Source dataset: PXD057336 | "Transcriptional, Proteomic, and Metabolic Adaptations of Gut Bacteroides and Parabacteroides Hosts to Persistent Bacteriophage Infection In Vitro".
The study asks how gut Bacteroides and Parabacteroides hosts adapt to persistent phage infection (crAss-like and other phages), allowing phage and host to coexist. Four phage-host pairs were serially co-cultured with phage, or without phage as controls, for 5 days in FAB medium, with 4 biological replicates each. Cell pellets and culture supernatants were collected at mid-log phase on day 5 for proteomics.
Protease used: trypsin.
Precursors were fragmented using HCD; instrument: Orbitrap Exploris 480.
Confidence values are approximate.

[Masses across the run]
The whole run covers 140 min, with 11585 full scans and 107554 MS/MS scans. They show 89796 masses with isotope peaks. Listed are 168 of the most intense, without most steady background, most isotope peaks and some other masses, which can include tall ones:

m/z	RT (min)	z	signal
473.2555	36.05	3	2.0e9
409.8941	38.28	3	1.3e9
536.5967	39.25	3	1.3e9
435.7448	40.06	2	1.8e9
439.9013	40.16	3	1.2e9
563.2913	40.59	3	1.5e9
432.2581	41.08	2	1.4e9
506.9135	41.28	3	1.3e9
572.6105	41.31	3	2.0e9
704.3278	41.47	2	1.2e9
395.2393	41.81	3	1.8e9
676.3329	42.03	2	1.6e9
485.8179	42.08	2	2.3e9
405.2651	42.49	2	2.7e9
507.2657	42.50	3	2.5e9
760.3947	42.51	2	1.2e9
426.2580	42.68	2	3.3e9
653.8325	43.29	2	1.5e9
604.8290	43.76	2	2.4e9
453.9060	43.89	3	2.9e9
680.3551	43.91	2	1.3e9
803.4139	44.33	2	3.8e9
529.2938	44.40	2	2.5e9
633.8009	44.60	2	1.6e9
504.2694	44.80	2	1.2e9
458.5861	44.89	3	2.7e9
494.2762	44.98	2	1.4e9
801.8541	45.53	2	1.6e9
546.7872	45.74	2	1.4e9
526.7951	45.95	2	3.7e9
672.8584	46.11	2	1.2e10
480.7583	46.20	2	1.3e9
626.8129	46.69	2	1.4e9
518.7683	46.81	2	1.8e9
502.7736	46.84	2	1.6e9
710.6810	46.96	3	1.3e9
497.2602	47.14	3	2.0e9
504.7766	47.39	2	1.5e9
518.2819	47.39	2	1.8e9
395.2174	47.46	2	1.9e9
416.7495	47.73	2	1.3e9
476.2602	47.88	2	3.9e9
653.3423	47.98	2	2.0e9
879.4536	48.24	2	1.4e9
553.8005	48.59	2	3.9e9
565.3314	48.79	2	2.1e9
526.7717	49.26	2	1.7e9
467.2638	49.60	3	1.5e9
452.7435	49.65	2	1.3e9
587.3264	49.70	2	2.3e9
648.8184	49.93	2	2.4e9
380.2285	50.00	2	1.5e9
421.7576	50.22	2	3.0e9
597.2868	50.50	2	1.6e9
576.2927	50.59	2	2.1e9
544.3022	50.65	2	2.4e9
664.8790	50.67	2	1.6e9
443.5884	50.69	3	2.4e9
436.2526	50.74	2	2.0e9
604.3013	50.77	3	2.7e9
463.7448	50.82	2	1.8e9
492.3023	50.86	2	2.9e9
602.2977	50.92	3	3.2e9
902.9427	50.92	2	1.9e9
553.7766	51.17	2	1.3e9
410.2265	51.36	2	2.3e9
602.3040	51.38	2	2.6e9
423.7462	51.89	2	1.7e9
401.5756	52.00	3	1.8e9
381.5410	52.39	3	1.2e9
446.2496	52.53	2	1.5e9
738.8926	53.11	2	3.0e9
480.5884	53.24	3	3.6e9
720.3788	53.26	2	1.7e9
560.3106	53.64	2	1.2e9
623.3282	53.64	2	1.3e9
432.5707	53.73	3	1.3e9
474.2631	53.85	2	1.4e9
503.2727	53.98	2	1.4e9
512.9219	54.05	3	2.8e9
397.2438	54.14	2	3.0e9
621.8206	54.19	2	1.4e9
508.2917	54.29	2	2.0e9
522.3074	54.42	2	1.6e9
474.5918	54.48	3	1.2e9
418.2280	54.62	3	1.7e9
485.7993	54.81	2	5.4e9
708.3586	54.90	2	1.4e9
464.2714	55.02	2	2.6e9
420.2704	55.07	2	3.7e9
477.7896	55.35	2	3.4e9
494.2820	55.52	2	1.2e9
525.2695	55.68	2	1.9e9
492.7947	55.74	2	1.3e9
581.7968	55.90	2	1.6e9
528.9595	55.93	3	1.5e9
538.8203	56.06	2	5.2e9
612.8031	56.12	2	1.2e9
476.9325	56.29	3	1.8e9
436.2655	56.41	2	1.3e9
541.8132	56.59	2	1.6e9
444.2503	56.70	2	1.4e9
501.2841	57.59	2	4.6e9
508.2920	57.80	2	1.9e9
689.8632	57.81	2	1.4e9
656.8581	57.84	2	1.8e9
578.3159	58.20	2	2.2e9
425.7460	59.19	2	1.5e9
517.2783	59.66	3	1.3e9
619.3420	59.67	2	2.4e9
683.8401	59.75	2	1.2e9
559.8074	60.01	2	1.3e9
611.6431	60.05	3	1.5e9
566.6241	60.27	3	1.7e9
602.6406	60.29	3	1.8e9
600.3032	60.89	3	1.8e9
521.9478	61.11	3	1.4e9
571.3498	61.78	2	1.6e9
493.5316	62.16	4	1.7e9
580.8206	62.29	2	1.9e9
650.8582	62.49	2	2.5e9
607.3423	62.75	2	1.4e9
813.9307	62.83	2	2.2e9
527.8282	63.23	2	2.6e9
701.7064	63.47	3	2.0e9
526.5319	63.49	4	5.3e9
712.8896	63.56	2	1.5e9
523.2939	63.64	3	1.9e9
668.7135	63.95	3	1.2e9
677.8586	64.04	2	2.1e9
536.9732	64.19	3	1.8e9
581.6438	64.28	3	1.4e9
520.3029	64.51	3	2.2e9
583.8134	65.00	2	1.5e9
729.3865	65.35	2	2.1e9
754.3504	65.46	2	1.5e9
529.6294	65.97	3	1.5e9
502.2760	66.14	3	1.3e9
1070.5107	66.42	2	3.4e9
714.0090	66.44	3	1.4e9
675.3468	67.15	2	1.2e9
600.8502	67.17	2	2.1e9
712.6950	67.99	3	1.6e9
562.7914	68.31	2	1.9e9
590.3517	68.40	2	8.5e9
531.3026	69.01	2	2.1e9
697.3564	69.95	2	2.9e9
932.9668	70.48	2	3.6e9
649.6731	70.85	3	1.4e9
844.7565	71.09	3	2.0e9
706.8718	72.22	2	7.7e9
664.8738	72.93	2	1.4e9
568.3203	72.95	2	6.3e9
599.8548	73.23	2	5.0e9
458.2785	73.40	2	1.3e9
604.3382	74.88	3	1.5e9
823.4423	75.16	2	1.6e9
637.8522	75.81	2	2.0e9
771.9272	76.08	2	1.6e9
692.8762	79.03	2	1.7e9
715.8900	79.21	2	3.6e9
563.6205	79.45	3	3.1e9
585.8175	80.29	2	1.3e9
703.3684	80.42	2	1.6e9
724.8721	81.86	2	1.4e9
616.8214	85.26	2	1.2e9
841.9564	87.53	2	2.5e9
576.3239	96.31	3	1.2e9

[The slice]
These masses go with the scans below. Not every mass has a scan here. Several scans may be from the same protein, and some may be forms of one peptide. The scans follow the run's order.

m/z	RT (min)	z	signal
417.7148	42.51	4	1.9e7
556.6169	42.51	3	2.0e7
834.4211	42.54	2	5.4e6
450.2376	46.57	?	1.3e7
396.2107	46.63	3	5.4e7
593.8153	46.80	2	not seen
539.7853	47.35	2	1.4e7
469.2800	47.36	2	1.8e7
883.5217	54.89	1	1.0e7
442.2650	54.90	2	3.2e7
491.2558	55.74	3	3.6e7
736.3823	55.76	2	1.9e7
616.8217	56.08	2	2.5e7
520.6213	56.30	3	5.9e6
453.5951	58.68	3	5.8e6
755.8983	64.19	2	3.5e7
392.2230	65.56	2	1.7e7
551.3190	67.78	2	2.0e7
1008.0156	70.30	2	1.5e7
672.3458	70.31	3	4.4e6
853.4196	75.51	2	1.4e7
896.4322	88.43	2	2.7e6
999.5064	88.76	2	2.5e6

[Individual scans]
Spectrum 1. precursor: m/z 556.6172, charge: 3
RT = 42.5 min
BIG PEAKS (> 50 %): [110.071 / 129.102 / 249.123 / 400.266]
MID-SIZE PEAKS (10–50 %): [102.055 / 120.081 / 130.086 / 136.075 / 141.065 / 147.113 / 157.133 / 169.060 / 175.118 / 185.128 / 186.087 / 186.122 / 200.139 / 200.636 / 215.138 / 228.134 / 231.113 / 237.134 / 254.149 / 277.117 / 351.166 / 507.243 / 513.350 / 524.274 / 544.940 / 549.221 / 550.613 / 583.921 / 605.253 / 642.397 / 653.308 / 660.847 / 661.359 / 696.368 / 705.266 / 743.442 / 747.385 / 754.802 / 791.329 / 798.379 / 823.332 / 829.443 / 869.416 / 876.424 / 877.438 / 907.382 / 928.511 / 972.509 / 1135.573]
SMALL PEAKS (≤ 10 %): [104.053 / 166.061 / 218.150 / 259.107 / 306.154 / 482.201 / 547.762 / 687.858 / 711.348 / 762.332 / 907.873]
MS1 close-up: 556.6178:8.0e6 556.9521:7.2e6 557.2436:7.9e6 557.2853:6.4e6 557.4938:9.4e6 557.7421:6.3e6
Putative IDs:
1. EFAGKYDNTEIPKR: 0.99
Protein: Alkaline phosphatase (DWZ95_19410, A0A415AK96, Bacteroides intestinalis)
Fragment matches:
102.055  a1
120.081  Imm-F
136.075  Imm-Y
175.118  y1
200.636  y3^2+
249.123  a2
259.107  b2-H2O
277.117  b2
400.266  y3
513.350  y4
550.613  precursor-H2O^3+
642.397  y5
660.847  y11^2+
687.858  y12-NH3^2+
696.368  y12^2+
743.442  y6
972.509  y8
1135.573  y9

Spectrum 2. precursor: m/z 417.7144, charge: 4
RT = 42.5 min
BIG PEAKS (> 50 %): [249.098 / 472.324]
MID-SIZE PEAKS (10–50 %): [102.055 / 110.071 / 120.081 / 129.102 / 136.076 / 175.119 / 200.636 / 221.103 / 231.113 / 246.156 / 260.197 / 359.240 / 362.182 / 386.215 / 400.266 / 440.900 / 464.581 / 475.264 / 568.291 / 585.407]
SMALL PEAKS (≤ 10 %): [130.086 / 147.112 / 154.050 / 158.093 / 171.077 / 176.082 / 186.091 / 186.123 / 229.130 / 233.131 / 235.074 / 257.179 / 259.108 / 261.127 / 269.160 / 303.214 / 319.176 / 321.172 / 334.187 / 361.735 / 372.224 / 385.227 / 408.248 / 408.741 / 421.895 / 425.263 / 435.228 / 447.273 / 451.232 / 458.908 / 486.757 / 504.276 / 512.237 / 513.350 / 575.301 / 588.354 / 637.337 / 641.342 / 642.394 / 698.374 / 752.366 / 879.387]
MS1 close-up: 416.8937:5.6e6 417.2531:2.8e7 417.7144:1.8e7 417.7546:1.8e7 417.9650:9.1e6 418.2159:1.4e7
The same neutral mass as scan 1, in a different charge state and at about the same time. The peaks in common include that scan's y1, y3, y3^2+, y4 and y5.
Putative IDs:
1. EFAGKYDNTEIPKR: 0.99
Protein: Alkaline phosphatase (DWZ95_19410, A0A415AK96, Bacteroides intestinalis)
Fragment matches:
102.055  a1
120.081  Imm-F
136.076  Imm-Y
158.093  y1-NH3
175.119  y1
200.636  y3^2+
257.179  y4^2+
259.108  b2-H2O
303.214  y2
372.224  y6^2+
400.266  y3
421.895  y10^3+
440.900  y11^3+
464.581  y12^3+
486.757  y8^2+
513.350  y4
568.291  y9^2+
642.394  y5

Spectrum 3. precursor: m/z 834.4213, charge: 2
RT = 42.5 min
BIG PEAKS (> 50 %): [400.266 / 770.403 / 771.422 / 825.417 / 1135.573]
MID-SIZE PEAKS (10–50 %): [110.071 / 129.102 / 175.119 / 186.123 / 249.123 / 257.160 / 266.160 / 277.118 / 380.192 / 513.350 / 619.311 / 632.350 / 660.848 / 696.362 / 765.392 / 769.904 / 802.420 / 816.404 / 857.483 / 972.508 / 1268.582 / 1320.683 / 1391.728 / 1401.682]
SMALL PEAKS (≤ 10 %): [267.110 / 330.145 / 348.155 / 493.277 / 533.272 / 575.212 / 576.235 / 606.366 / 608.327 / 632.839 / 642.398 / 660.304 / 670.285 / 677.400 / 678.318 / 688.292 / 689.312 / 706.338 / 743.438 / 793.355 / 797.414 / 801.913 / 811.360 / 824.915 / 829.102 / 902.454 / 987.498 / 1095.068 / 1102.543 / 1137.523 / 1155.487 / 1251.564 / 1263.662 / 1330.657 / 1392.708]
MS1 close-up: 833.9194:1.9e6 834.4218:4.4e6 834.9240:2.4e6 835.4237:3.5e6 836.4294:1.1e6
Same neutral mass as scan 2, in a different charge state and at about the same time. Shared peaks include scan 2's y1, y3, y4 and y5.
Putative IDs:
1. EFAGKYDNTEIPKR: 0.99
Protein: Alkaline phosphatase (DWZ95_19410, A0A415AK96, Bacteroides intestinalis)
Fragment matches:
175.119  y1
186.123  GK internal
249.123  a2
257.160  AGK internal
277.118  b2
330.145  b3-H2O
348.155  b3
400.266  y3
513.350  y4
533.272  b5
642.398  y5
660.848  y11^2+
678.318  b6-H2O
696.362  y12^2+
743.438  y6
769.904  y13^2+
793.355  b7-H2O
811.360  b7
825.417  precursor-H2O^2+
857.483  y7
972.508  y8
1135.573  y9
1155.487  b10
1251.564  b11-NH3
1263.662  y10
1268.582  b11
1320.683  y11
1391.728  y12

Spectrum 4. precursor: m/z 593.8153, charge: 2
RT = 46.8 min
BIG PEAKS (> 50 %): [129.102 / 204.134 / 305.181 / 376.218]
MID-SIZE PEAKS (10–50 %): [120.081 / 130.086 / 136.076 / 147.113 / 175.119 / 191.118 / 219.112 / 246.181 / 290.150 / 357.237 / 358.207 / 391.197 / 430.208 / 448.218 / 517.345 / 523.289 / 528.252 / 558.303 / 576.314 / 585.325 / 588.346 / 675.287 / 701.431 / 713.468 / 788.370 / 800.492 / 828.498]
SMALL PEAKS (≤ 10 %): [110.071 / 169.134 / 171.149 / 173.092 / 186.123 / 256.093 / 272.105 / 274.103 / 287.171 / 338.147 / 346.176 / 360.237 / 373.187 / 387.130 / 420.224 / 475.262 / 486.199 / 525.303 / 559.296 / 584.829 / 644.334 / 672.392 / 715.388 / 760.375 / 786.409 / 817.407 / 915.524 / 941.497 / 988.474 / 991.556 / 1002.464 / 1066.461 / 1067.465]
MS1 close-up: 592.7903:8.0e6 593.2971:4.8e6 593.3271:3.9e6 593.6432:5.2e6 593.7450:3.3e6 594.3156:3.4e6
Putative IDs:
1. C[Pyro-carbamidomethyl]KDVILDGKR: 0.40
Protein: P-type Ca(2+) transporter (yoaB, A0A6N2RKQ6, Bacteroides intestinalis), if the peptide is right
Fragment matches:
175.119  y1
272.105  b2
360.237  y3
387.130  b3
475.262  y4
486.199  b4
588.346  y5
701.431  y6
800.492  y7
915.524  y8

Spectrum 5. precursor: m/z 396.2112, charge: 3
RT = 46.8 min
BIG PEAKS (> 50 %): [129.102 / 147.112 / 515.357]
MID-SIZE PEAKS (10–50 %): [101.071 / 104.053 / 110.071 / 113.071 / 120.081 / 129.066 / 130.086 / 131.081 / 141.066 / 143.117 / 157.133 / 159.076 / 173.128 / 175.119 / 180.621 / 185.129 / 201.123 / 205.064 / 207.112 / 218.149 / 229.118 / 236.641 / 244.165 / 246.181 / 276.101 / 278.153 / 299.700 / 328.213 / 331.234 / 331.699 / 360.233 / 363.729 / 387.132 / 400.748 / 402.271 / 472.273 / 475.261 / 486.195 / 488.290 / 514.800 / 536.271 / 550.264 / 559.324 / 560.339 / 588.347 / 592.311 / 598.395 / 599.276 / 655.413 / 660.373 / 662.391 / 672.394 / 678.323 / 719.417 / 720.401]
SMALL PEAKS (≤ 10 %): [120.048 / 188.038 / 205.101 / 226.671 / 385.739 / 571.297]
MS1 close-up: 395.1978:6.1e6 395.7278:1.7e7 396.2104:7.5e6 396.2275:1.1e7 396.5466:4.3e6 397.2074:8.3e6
Putative IDs:
1. C[Pyro-carbamidomethyl]KDVILDGKR: 0.40
2. AGLMPADEAIAK: 0.20
The fragments do not clearly separate these candidates.
Protein: P-type Ca(2+) transporter (yoaB, A0A6N2RKQ6, Bacteroides intestinalis), if the peptide is right
Fragment matches (first sequence):
175.119  y1
180.621  y3^2+
360.233  y3
387.132  b3
400.748  y7^2+
475.261  y4
486.195  b4
588.347  y5
599.276  b5

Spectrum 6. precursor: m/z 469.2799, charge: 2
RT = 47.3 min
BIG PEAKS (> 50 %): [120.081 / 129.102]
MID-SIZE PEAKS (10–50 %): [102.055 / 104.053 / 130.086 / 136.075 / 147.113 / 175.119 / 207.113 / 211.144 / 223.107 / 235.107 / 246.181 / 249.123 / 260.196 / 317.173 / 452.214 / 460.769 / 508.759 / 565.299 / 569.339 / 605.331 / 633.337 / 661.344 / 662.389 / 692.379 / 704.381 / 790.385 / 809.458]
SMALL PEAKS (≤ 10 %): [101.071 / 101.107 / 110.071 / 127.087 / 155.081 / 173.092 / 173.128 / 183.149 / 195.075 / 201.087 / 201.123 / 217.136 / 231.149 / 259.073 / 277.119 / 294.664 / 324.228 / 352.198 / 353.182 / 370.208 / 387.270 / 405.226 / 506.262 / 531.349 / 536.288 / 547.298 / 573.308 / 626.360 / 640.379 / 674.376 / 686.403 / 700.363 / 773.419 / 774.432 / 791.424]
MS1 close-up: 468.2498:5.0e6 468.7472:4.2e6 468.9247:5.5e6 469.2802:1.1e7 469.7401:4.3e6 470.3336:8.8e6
Putative IDs:
1. KFMATLVK: 0.99
Protein: P-type Ca(2+) transporter (yoaB, A0A6N2RKQ6, Bacteroides intestinalis)
Fragment matches:
101.107  a1
104.053  Imm-M
120.081  Imm-F
129.102  y1-H2O
130.086  y1-NH3
147.113  y1
246.181  y2
460.769  precursor-NH3^2+
531.349  y5
662.389  y6
692.379  b6
809.458  y7
Apparently also in the isolation window: FENC[Carbamidomethyl]VIR (2+), giving y1 175.119, b2 277.119, y3 387.270, y4 547.298, y5 661.344, y6 790.385

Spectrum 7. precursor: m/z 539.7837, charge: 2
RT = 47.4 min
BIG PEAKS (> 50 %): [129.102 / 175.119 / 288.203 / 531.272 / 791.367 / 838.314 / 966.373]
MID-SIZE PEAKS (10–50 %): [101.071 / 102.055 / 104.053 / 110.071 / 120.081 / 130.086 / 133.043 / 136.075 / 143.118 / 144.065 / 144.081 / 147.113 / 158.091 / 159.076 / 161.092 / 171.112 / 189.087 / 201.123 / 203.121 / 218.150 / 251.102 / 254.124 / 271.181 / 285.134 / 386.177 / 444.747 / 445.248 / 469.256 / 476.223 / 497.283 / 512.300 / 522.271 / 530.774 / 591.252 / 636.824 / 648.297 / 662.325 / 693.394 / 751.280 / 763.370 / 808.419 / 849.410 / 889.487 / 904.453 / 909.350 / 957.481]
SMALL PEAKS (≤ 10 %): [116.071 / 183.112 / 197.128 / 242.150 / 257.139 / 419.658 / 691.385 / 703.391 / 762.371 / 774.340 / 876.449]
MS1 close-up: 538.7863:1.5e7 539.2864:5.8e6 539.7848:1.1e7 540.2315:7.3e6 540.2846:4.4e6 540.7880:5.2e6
Putative IDs:
1. NRDYLELR: 0.99
Protein: P-type Ca(2+) transporter (yoaB, A0A6N2RKQ6, Bacteroides intestinalis)
Fragment matches:
102.055  Imm-E
136.075  Imm-Y
158.091  y1-NH3
175.119  y1
254.124  b2-NH3
288.203  y2
386.177  b3
530.774  precursor-H2O^2+
531.272  precursor-NH3^2+
662.325  b5
693.394  y5
763.370  a6
774.340  b6-NH3
791.367  b6
808.419  y6
904.453  b7
Apparently also in the isolation window: LGASC[Carbamidomethyl]DWDR (2+), giving b2 171.112, b3 242.150, y3 476.223, y4 591.252, y5 751.280, y6 838.314, y7 909.350, y8 966.373

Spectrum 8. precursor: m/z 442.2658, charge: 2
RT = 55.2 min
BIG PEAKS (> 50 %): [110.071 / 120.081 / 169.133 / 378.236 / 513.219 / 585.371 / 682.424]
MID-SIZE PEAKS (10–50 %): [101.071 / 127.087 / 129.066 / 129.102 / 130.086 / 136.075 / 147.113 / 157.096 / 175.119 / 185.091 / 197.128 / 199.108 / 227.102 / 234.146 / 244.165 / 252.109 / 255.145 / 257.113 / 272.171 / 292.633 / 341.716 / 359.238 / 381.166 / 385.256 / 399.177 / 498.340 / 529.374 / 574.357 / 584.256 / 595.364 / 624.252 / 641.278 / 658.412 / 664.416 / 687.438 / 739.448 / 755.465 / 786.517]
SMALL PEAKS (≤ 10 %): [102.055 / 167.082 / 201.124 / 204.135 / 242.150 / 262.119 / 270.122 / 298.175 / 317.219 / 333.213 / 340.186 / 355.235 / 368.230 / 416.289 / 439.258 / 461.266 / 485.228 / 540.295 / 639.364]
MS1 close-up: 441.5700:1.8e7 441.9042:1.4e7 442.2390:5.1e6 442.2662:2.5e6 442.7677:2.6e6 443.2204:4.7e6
Putative IDs:
1. GAPEIVLGK: 0.99
Protein: P-type Ca(2+) transporter (yoaB, A0A6N2RKQ6, Bacteroides intestinalis)
Fragment matches:
101.071  a2
102.055  Imm-E
129.066  b2
129.102  y1-H2O
130.086  y1-NH3
147.113  y1
204.135  y2
317.219  y3
378.236  y7^2+
416.289  y4
529.374  y5
658.412  y6
755.465  y7
Apparently also in the isolation window: HNFNAGPSILPR (3+), giving y1 175.119, b2 252.109, y2 272.171, y3 385.256, b3 399.177, y4 498.340, b4 513.219, b5 584.256, y5 585.371, b6 641.278, y6 682.424, y7 739.448

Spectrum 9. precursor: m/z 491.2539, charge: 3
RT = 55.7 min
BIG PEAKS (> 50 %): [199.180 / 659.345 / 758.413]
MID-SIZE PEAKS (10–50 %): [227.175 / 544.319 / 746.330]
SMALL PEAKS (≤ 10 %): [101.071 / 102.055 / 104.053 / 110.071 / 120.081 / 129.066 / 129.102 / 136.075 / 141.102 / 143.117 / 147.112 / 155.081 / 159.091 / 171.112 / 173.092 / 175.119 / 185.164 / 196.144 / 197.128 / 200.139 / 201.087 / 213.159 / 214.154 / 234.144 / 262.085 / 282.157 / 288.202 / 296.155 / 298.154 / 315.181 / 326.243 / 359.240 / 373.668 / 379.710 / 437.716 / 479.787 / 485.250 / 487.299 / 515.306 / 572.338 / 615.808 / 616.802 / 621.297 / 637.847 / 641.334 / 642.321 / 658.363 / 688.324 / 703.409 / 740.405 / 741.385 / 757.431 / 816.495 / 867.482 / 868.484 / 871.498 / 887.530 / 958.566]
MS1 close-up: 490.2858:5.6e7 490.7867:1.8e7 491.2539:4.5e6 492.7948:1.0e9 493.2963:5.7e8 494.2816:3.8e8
Putative IDs:
1. QIGLWKPEDTER: 0.90
Protein: P-type Ca(2+) transporter (yoaB, A0A6N2RKQ6, Bacteroides intestinalis)
Fragment matches:
101.071  a1
102.055  Imm-E
159.091  Imm-W
175.119  y1
214.154  a2
373.668  y6^2+
437.716  y7^2+
485.250  precursor-H2O^3+
615.808  y10^2+
746.330  y6

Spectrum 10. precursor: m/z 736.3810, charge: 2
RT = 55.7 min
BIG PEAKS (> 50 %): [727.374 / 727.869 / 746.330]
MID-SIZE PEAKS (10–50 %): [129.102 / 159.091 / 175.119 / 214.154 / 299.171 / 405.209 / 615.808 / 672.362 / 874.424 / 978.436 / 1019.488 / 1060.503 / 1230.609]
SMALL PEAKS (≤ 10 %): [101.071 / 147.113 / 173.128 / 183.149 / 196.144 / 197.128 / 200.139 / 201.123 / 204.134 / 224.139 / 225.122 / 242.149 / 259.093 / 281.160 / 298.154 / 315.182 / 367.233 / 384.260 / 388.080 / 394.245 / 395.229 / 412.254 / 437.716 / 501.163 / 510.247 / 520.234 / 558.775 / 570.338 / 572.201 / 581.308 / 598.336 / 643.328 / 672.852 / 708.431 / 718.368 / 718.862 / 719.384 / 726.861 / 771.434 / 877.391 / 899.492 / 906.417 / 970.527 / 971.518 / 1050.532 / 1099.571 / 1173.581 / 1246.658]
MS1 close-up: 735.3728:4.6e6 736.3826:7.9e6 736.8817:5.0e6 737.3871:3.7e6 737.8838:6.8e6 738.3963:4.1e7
Same neutral mass as scan 9, at another charge and at about the same time. The peaks in common include that scan's y1, y6, y7^2+ and y10^2+.
Putative IDs:
1. QIGLWKPEDTER: 0.99
Protein: P-type Ca(2+) transporter (yoaB, A0A6N2RKQ6, Bacteroides intestinalis)
Fragment matches:
101.071  a1
159.091  Imm-W
175.119  y1
214.154  a2
224.139  b2-H2O
225.122  b2-NH3
242.149  b2
281.160  b3-H2O
299.171  b3
315.182  WK internal
384.260  a4
394.245  b4-H2O
395.229  b4-NH3
405.209  y3
412.254  b4
437.716  y7^2+
520.234  y4
570.338  a5
581.308  b5-NH3
598.336  b5
615.808  y10^2+
727.374  precursor-H2O^2+
727.869  precursor-NH3^2+
746.330  y6
874.424  y7
1050.532  b9-NH3
1060.503  y8
1173.581  y9
1230.609  y10

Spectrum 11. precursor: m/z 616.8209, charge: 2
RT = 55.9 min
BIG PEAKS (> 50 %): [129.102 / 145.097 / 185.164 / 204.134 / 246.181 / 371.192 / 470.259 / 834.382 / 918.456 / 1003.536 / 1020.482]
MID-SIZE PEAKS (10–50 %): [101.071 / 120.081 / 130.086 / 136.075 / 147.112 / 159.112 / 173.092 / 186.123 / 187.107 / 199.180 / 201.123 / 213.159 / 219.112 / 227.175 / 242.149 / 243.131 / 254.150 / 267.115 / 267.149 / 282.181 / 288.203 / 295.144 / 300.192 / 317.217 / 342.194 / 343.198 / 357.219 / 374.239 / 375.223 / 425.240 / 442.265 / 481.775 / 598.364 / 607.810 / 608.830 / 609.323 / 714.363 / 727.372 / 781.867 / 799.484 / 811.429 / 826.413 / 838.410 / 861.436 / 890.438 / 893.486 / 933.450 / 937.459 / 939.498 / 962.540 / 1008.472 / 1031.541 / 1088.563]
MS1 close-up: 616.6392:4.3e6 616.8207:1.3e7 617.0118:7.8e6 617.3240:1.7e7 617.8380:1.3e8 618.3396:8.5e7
Putative IDs:
1. VLSVGDDTEIGK: 0.99
Protein: P-type Ca(2+) transporter (yoaB, A0A6N2RKQ6, Bacteroides intestinalis)
Fragment matches:
129.102  y1-H2O
130.086  y1-NH3
147.112  y1
185.164  a2
186.123  y2-H2O
187.107  y2-NH3
204.134  y2
213.159  b2
282.181  b3-H2O
300.192  b3
317.217  y3
607.810  precursor-H2O^2+
834.382  y8
933.450  y9
1020.482  y10

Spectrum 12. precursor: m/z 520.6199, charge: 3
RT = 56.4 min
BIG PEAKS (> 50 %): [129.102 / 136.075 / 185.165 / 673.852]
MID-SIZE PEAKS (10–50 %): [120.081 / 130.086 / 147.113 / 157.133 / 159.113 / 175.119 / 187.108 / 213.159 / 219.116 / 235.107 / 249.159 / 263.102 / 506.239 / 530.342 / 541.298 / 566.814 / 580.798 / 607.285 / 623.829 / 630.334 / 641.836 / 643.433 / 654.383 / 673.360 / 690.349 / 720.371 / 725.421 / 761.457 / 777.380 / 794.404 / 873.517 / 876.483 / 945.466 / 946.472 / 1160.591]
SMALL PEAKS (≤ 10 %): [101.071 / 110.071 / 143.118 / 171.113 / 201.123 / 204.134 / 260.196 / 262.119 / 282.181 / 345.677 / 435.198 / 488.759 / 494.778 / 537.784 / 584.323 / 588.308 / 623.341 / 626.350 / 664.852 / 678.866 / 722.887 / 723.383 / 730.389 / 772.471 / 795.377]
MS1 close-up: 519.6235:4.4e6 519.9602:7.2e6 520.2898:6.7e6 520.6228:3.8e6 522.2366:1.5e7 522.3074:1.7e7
Putative IDs:
1. VLSVGDDTEIGKVAR as its M+1 isotope: 0.99
Protein: P-type Ca(2+) transporter (yoaB, A0A6N2RKQ6, Bacteroides intestinalis)
Fragment matches:
175.119  y1
185.165  a2
213.159  b2
282.181  b3-H2O
494.778  y9^2+
530.342  y5
580.798  y11^2+
630.334  y12^2+
643.433  y6
664.852  y13-H2O^2+
673.852  y13^2+
730.389  y14^2+
772.471  y7
873.517  y8
1160.591  y11

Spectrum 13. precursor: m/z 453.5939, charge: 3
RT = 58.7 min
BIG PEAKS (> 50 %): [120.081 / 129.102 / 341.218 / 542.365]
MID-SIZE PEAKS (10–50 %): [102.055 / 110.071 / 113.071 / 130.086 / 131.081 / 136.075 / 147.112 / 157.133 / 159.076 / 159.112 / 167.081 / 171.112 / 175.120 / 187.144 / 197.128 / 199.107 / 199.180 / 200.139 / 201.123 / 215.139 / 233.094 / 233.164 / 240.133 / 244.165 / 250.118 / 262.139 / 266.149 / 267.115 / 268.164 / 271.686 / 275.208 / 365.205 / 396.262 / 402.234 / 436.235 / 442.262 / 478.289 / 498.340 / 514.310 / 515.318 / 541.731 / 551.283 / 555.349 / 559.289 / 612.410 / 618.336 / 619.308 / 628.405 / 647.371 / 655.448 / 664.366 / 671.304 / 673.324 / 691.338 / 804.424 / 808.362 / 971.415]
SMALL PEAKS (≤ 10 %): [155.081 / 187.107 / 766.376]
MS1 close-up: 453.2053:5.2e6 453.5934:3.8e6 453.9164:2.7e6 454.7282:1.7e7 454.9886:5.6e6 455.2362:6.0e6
Putative IDs:
1. EKYGVNLLTPPK: 0.99
Protein: P-type Ca(2+) transporter (yoaB, A0A6N2RKQ6, Bacteroides intestinalis)
Fragment matches:
102.055  a1
129.102  y1-H2O
130.086  y1-NH3
136.075  Imm-Y
147.112  y1
171.112  y3^2+
240.133  b2-H2O
244.165  y2
341.218  y3
442.262  y4
555.349  y5
559.289  b5-H2O
673.324  b6-H2O
691.338  b6
804.424  b7

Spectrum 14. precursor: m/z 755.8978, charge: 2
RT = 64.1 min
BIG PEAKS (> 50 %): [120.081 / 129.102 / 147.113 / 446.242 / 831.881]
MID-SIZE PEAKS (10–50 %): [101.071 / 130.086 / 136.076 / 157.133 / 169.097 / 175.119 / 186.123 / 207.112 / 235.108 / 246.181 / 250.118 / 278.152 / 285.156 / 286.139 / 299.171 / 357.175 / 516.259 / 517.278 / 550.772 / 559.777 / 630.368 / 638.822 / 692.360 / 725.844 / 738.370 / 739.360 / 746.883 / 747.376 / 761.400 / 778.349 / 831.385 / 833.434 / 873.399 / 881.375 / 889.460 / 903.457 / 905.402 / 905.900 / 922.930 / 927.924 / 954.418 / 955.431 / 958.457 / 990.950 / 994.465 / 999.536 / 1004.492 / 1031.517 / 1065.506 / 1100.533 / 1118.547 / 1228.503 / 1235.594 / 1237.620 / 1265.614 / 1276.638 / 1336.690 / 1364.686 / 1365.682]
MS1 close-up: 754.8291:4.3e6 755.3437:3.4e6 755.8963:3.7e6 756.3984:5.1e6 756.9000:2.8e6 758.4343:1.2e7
Putative IDs:
1. LLRDEFEQSFVK: 0.45
2. ILRDEFEQSFVK: 0.45
Leucine and isoleucine cannot be told apart here.
Protein: Alkaline phosphatase (DWZ95_19410, A0A415AK96, Bacteroides intestinalis)
Fragment matches (first sequence):
101.071  Imm-Q
120.081  Imm-F
129.102  y1-H2O
130.086  y1-NH3
147.113  y1
246.181  y2
516.259  b8^2+
550.772  b9-H2O^2+
559.777  b9^2+
903.457  b7
1031.517  b8
1100.533  b9-H2O
1118.547  b9
1237.620  a10
1265.614  b10
1336.690  a11
1364.686  b11
1365.682  b11 iso1

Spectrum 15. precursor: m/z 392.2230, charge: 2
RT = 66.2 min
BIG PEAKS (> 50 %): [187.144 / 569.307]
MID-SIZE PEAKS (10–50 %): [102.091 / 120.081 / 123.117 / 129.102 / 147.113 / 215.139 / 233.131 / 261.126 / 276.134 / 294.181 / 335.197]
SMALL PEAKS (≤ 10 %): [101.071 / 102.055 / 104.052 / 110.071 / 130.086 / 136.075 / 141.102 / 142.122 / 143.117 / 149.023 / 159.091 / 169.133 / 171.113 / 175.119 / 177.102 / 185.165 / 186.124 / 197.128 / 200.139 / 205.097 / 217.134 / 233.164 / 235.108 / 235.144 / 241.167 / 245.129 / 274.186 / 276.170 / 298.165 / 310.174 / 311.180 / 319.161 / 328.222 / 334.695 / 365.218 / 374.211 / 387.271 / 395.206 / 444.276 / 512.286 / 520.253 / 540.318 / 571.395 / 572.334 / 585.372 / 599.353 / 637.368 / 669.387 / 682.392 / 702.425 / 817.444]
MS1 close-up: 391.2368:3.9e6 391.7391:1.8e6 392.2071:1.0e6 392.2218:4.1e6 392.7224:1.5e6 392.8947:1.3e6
Putative IDs:
1. TLGFAFK: 0.99
Protein: P-type Ca(2+) transporter (yoaB, A0A6N2RKQ6, Bacteroides intestinalis)
Fragment matches:
120.081  Imm-F
129.102  y1-H2O
130.086  y1-NH3
143.117  LG-CO internal
147.113  y1
171.113  LG internal
177.102  GF-CO internal
187.144  a2
197.128  b2-H2O
205.097  GF internal
215.139  b2
276.134  GFA internal
276.170  y2-H2O
294.181  y2
365.218  y3
512.286  y4
569.307  y5
682.392  y6

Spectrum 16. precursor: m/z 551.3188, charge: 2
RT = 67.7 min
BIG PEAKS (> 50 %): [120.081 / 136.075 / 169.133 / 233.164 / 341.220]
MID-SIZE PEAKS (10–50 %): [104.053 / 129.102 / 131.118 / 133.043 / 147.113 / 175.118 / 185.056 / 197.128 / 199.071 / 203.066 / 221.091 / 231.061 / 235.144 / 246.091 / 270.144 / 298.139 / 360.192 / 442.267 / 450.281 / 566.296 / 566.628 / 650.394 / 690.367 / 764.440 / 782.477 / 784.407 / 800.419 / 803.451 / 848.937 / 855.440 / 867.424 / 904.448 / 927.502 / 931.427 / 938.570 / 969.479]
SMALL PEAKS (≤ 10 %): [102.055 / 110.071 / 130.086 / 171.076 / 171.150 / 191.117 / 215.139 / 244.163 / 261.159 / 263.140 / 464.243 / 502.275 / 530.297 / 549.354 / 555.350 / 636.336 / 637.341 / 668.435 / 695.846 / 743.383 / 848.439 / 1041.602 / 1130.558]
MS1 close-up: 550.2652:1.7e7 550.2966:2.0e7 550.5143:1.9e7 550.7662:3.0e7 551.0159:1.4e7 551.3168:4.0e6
Relative to scan 13, this peptide measures about 257.14 Da lighter. Recurring here: that scan's y1, y2, y3, y4 and y5.
Putative IDs:
1. YGVNLLTPPK: 0.99
Protein: P-type Ca(2+) transporter (yoaB, A0A6N2RKQ6, Bacteroides intestinalis)
Fragment matches:
129.102  y1-H2O
130.086  y1-NH3
136.075  Imm-Y
147.113  y1
221.091  b2
244.163  y2
341.220  y3
442.267  y4
555.350  y5
668.435  y6
782.477  y7
938.570  y9

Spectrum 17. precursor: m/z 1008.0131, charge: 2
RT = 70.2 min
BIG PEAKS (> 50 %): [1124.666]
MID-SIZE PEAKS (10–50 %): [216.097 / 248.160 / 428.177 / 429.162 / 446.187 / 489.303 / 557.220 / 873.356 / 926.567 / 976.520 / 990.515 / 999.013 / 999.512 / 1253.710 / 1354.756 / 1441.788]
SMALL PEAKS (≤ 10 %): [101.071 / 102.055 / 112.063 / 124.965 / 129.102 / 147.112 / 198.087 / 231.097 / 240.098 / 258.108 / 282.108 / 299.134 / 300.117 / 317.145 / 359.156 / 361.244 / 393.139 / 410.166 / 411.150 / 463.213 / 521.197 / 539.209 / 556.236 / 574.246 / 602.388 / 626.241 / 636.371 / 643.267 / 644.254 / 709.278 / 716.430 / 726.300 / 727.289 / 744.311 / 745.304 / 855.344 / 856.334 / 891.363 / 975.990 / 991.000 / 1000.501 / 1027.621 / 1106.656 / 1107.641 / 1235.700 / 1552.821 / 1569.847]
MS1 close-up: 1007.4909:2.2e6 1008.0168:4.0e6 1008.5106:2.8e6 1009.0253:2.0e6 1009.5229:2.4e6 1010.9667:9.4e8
Putative IDs:
1. QSTEQSTEPTPLNIQLTK: 0.99
Protein: P-type Ca(2+) transporter (yoaB, A0A6N2RKQ6, Bacteroides intestinalis)
Fragment matches:
101.071  a1
102.055  Imm-E
129.102  y1-H2O
147.112  y1
198.087  b2-H2O
216.097  b2
231.097  TE internal
240.098  EQ-H2O internal
248.160  y2
258.108  EQ internal
299.134  b3-H2O
300.117  b3-NH3
317.145  b3
359.156  TEQ internal
361.244  y3
428.177  b4-H2O
429.162  b4-NH3
446.187  b4
489.303  y4
556.236  b5-H2O
557.220  b5-NH3
574.246  b5
602.388  y5
636.371  PTPLNI internal
643.267  b6-H2O
644.254  b6-NH3
716.430  y6
744.311  b7-H2O
745.304  b7-NH3
873.356  b8-H2O
891.363  b8
926.567  y8
999.013  precursor-H2O^2+
999.512  precursor-NH3^2+
1027.621  y9
1106.656  y10-H2O
1107.641  y10-NH3
1124.666  y10
1235.700  y11-H2O
1253.710  y11
1354.756  y12
1441.788  y13
1552.821  y14-NH3
1569.847  y14

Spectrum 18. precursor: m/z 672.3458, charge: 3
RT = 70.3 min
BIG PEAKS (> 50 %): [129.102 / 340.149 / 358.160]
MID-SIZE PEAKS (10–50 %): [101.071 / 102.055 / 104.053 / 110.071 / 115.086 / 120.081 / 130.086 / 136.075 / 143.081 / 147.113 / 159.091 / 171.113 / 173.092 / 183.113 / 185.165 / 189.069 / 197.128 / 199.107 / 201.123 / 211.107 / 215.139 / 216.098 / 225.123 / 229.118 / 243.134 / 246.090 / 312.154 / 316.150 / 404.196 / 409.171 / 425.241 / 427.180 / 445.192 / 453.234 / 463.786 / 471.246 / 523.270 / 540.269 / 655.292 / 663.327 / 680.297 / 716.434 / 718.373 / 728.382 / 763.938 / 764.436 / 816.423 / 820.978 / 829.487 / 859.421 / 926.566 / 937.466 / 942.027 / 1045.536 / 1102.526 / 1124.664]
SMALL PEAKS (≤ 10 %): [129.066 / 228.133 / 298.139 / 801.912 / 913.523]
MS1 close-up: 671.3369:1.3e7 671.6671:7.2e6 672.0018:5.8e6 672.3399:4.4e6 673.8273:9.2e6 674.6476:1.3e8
Same neutral mass as scan 17, in a different charge state and at about the same time. Recurring here: that scan's b2, y1, y6, y8 and y10.
Putative IDs:
1. QSTEQSTEPTPLNIQLTK: 0.90
Protein: P-type Ca(2+) transporter (yoaB, A0A6N2RKQ6, Bacteroides intestinalis)
Fragment matches:
101.071  a1
102.055  Imm-E
129.102  y1-H2O
130.086  y1-NH3
147.113  y1
216.098  b2
463.786  y8^2+
716.434  y6
926.566  y8
1124.664  y10

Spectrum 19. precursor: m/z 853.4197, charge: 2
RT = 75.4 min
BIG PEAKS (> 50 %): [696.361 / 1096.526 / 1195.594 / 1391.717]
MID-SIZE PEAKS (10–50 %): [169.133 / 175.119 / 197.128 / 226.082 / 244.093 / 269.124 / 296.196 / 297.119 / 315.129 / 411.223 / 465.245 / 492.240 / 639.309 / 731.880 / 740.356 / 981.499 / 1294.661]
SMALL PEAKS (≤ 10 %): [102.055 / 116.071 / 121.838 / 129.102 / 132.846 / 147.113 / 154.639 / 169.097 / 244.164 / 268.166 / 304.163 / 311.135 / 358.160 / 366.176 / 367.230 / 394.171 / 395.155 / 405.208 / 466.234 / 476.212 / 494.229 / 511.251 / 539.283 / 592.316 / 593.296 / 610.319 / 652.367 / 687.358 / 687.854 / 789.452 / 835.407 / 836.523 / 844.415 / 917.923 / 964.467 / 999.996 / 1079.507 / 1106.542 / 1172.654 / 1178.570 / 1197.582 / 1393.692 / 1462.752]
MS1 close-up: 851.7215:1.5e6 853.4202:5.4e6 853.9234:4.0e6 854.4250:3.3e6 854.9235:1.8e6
Putative IDs:
1. ENAPVVDQLTFSTER: 0.99
Protein: P-type Ca(2+) transporter (yoaB, A0A6N2RKQ6, Bacteroides intestinalis)
Fragment matches:
102.055  a1
169.097  AP internal
169.133  PV-CO internal
175.119  y1
197.128  PV internal
226.082  b2-H2O
244.093  b2
268.166  APV internal
296.196  PVV internal
297.119  b3-H2O
304.163  y2
315.129  b3
394.171  b4-H2O
395.155  b4-NH3
405.208  y3
411.223  PVVD internal
492.240  y4
494.229  b5-NH3
511.251  b5
539.283  PVVDQ internal
593.296  b6-NH3
610.319  b6
639.309  y5
652.367  PVVDQL internal
687.358  y12-H2O^2+
687.854  y12-NH3^2+
696.361  y12^2+
731.880  y13^2+
740.356  y6
844.415  precursor-H2O^2+
964.467  y8-NH3
981.499  y8
1079.507  y9-NH3
1096.526  y9
1178.570  y10-NH3
1195.594  y10
1197.582  b11-NH3
1294.661  y11
1391.717  y12
1462.752  y13

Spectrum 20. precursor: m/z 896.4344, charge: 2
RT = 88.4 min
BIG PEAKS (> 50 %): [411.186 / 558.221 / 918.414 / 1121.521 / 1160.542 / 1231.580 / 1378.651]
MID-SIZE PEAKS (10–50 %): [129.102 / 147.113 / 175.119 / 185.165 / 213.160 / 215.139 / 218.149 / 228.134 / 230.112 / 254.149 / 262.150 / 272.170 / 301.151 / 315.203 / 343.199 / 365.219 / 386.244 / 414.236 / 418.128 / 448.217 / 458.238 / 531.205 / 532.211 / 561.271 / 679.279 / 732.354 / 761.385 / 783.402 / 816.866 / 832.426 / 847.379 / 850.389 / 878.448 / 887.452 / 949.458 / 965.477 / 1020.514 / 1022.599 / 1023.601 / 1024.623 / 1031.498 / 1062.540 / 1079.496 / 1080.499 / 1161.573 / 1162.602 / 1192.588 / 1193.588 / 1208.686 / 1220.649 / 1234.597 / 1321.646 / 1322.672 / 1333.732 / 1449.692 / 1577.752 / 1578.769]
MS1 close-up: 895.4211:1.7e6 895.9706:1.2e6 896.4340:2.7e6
Putative IDs:
1. ITGAAFAELADEEALDR: 0.90
Protein: P-type Ca(2+) transporter (yoaB, A0A6N2RKQ6, Bacteroides intestinalis)
Fragment matches:
175.119  y1
215.139  b2
230.112  TGA internal
254.149  b3-H2O
301.151  TGAA internal
315.203  a4
343.199  b4
414.236  b5
732.354  y6
761.385  b8
847.379  y7
918.414  y8
1031.498  y9
1160.542  y10
1231.580  y11
1378.651  y12
1449.692  y13
1577.752  y15
1578.769  y15 iso1

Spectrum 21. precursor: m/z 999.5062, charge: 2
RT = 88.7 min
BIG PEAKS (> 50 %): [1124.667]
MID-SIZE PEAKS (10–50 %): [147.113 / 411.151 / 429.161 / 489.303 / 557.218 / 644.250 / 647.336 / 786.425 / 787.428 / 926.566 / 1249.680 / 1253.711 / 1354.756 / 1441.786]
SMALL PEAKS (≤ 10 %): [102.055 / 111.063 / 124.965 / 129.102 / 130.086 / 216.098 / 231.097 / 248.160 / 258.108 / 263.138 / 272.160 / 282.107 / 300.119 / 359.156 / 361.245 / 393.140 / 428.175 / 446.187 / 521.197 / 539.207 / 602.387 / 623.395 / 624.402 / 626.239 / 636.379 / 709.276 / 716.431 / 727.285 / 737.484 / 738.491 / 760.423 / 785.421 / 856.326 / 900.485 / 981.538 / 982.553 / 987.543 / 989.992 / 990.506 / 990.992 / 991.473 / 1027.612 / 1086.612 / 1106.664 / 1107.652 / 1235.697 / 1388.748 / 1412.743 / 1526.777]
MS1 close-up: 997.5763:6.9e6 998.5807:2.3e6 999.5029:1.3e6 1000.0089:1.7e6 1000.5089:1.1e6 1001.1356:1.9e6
Against scan 17, this peptide measures about 17.01 Da lighter. The peaks in common include that scan's y5, y6, y8, y9, y10, y11, y12 and y13. Shifted by that mass: that scan's b5 to 557.218.
Putative IDs:
1. [Gln->pyro-Glu]-QSTEQSTEPTPLNIQLTK: 0.99
Protein: P-type Ca(2+) transporter (yoaB, A0A6N2RKQ6, Bacteroides intestinalis)
Fragment matches:
102.055  Imm-E
129.102  y1-H2O
130.086  y1-NH3
147.113  y1
216.098  QS internal
231.097  TE internal
248.160  y2
258.108  EQ internal
282.107  b3-H2O
300.119  b3
359.156  TEQ internal
361.245  y3
411.151  b4-H2O
429.161  b4
446.187  STEQ internal
489.303  y4
539.207  b5-H2O
557.218  b5
602.387  y5
626.239  b6-H2O
644.250  b6
716.431  y6
727.285  b7-H2O
785.421  y14^2+
856.326  b8-H2O
926.566  y8
990.506  precursor-H2O^2+
990.992  precursor-NH3^2+
1027.612  y9
1106.664  y10-H2O
1124.667  y10
1235.697  y11-H2O
1253.711  y11
1354.756  y12
1441.786  y13

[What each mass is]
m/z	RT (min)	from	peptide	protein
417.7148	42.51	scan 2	EFAGKYDNTEIPKR	Alkaline phosphatase (A0A415AK96)
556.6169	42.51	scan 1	EFAGKYDNTEIPKR	Alkaline phosphatase (A0A415AK96)
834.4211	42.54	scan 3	EFAGKYDNTEIPKR	Alkaline phosphatase (A0A415AK96)
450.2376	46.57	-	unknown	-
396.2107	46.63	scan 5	C[Pyro-carbamidomethyl]KDVILDGKR (only a guess)	yoaB, if the peptide is right
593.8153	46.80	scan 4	C[Pyro-carbamidomethyl]KDVILDGKR (only a guess)	yoaB, if the peptide is right
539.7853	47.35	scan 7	NRDYLELR	yoaB
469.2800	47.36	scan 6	KFMATLVK	yoaB
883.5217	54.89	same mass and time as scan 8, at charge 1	GAPEIVLGK	yoaB
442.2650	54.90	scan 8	GAPEIVLGK	yoaB
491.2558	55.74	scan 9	QIGLWKPEDTER	yoaB
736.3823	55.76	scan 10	QIGLWKPEDTER	yoaB
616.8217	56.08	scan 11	VLSVGDDTEIGK	yoaB
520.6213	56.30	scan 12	VLSVGDDTEIGKVAR as its M+1 isotope	yoaB
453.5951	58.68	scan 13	EKYGVNLLTPPK	yoaB
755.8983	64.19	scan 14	LLRDEFEQSFVK (I or L uncertain)	Alkaline phosphatase (A0A415AK96)
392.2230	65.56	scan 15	TLGFAFK	yoaB
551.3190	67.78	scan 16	YGVNLLTPPK	yoaB
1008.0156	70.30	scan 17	QSTEQSTEPTPLNIQLTK	yoaB
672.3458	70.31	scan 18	QSTEQSTEPTPLNIQLTK	yoaB
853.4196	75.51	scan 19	ENAPVVDQLTFSTER	yoaB
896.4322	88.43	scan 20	ITGAAFAELADEEALDR	yoaB
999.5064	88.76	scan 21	[Gln->pyro-Glu]-QSTEQSTEPTPLNIQLTK	yoaB

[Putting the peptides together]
- Scans 1, 2, 3 and 14: 2 peptides of Alkaline phosphatase (DWZ95_19410, A0A415AK96, Bacteroides intestinalis). These scans cover residues 381-392 and 445-458 of its 466 residues.
- Scans 6, 7, 8, 9, 10, 11, 12, 13, 15, 16, 17, 18, 19, 20 and 21: 12 peptides of P-type Ca(2+) transporter (yoaB, A0A6N2RKQ6, Bacteroides intestinalis). These scans cover residues 23-34, 201-233, 414-444, 457-465, 499-505, 571-582 and 585-601 of its 894 residues. Scans 4 and 5 may belong here too.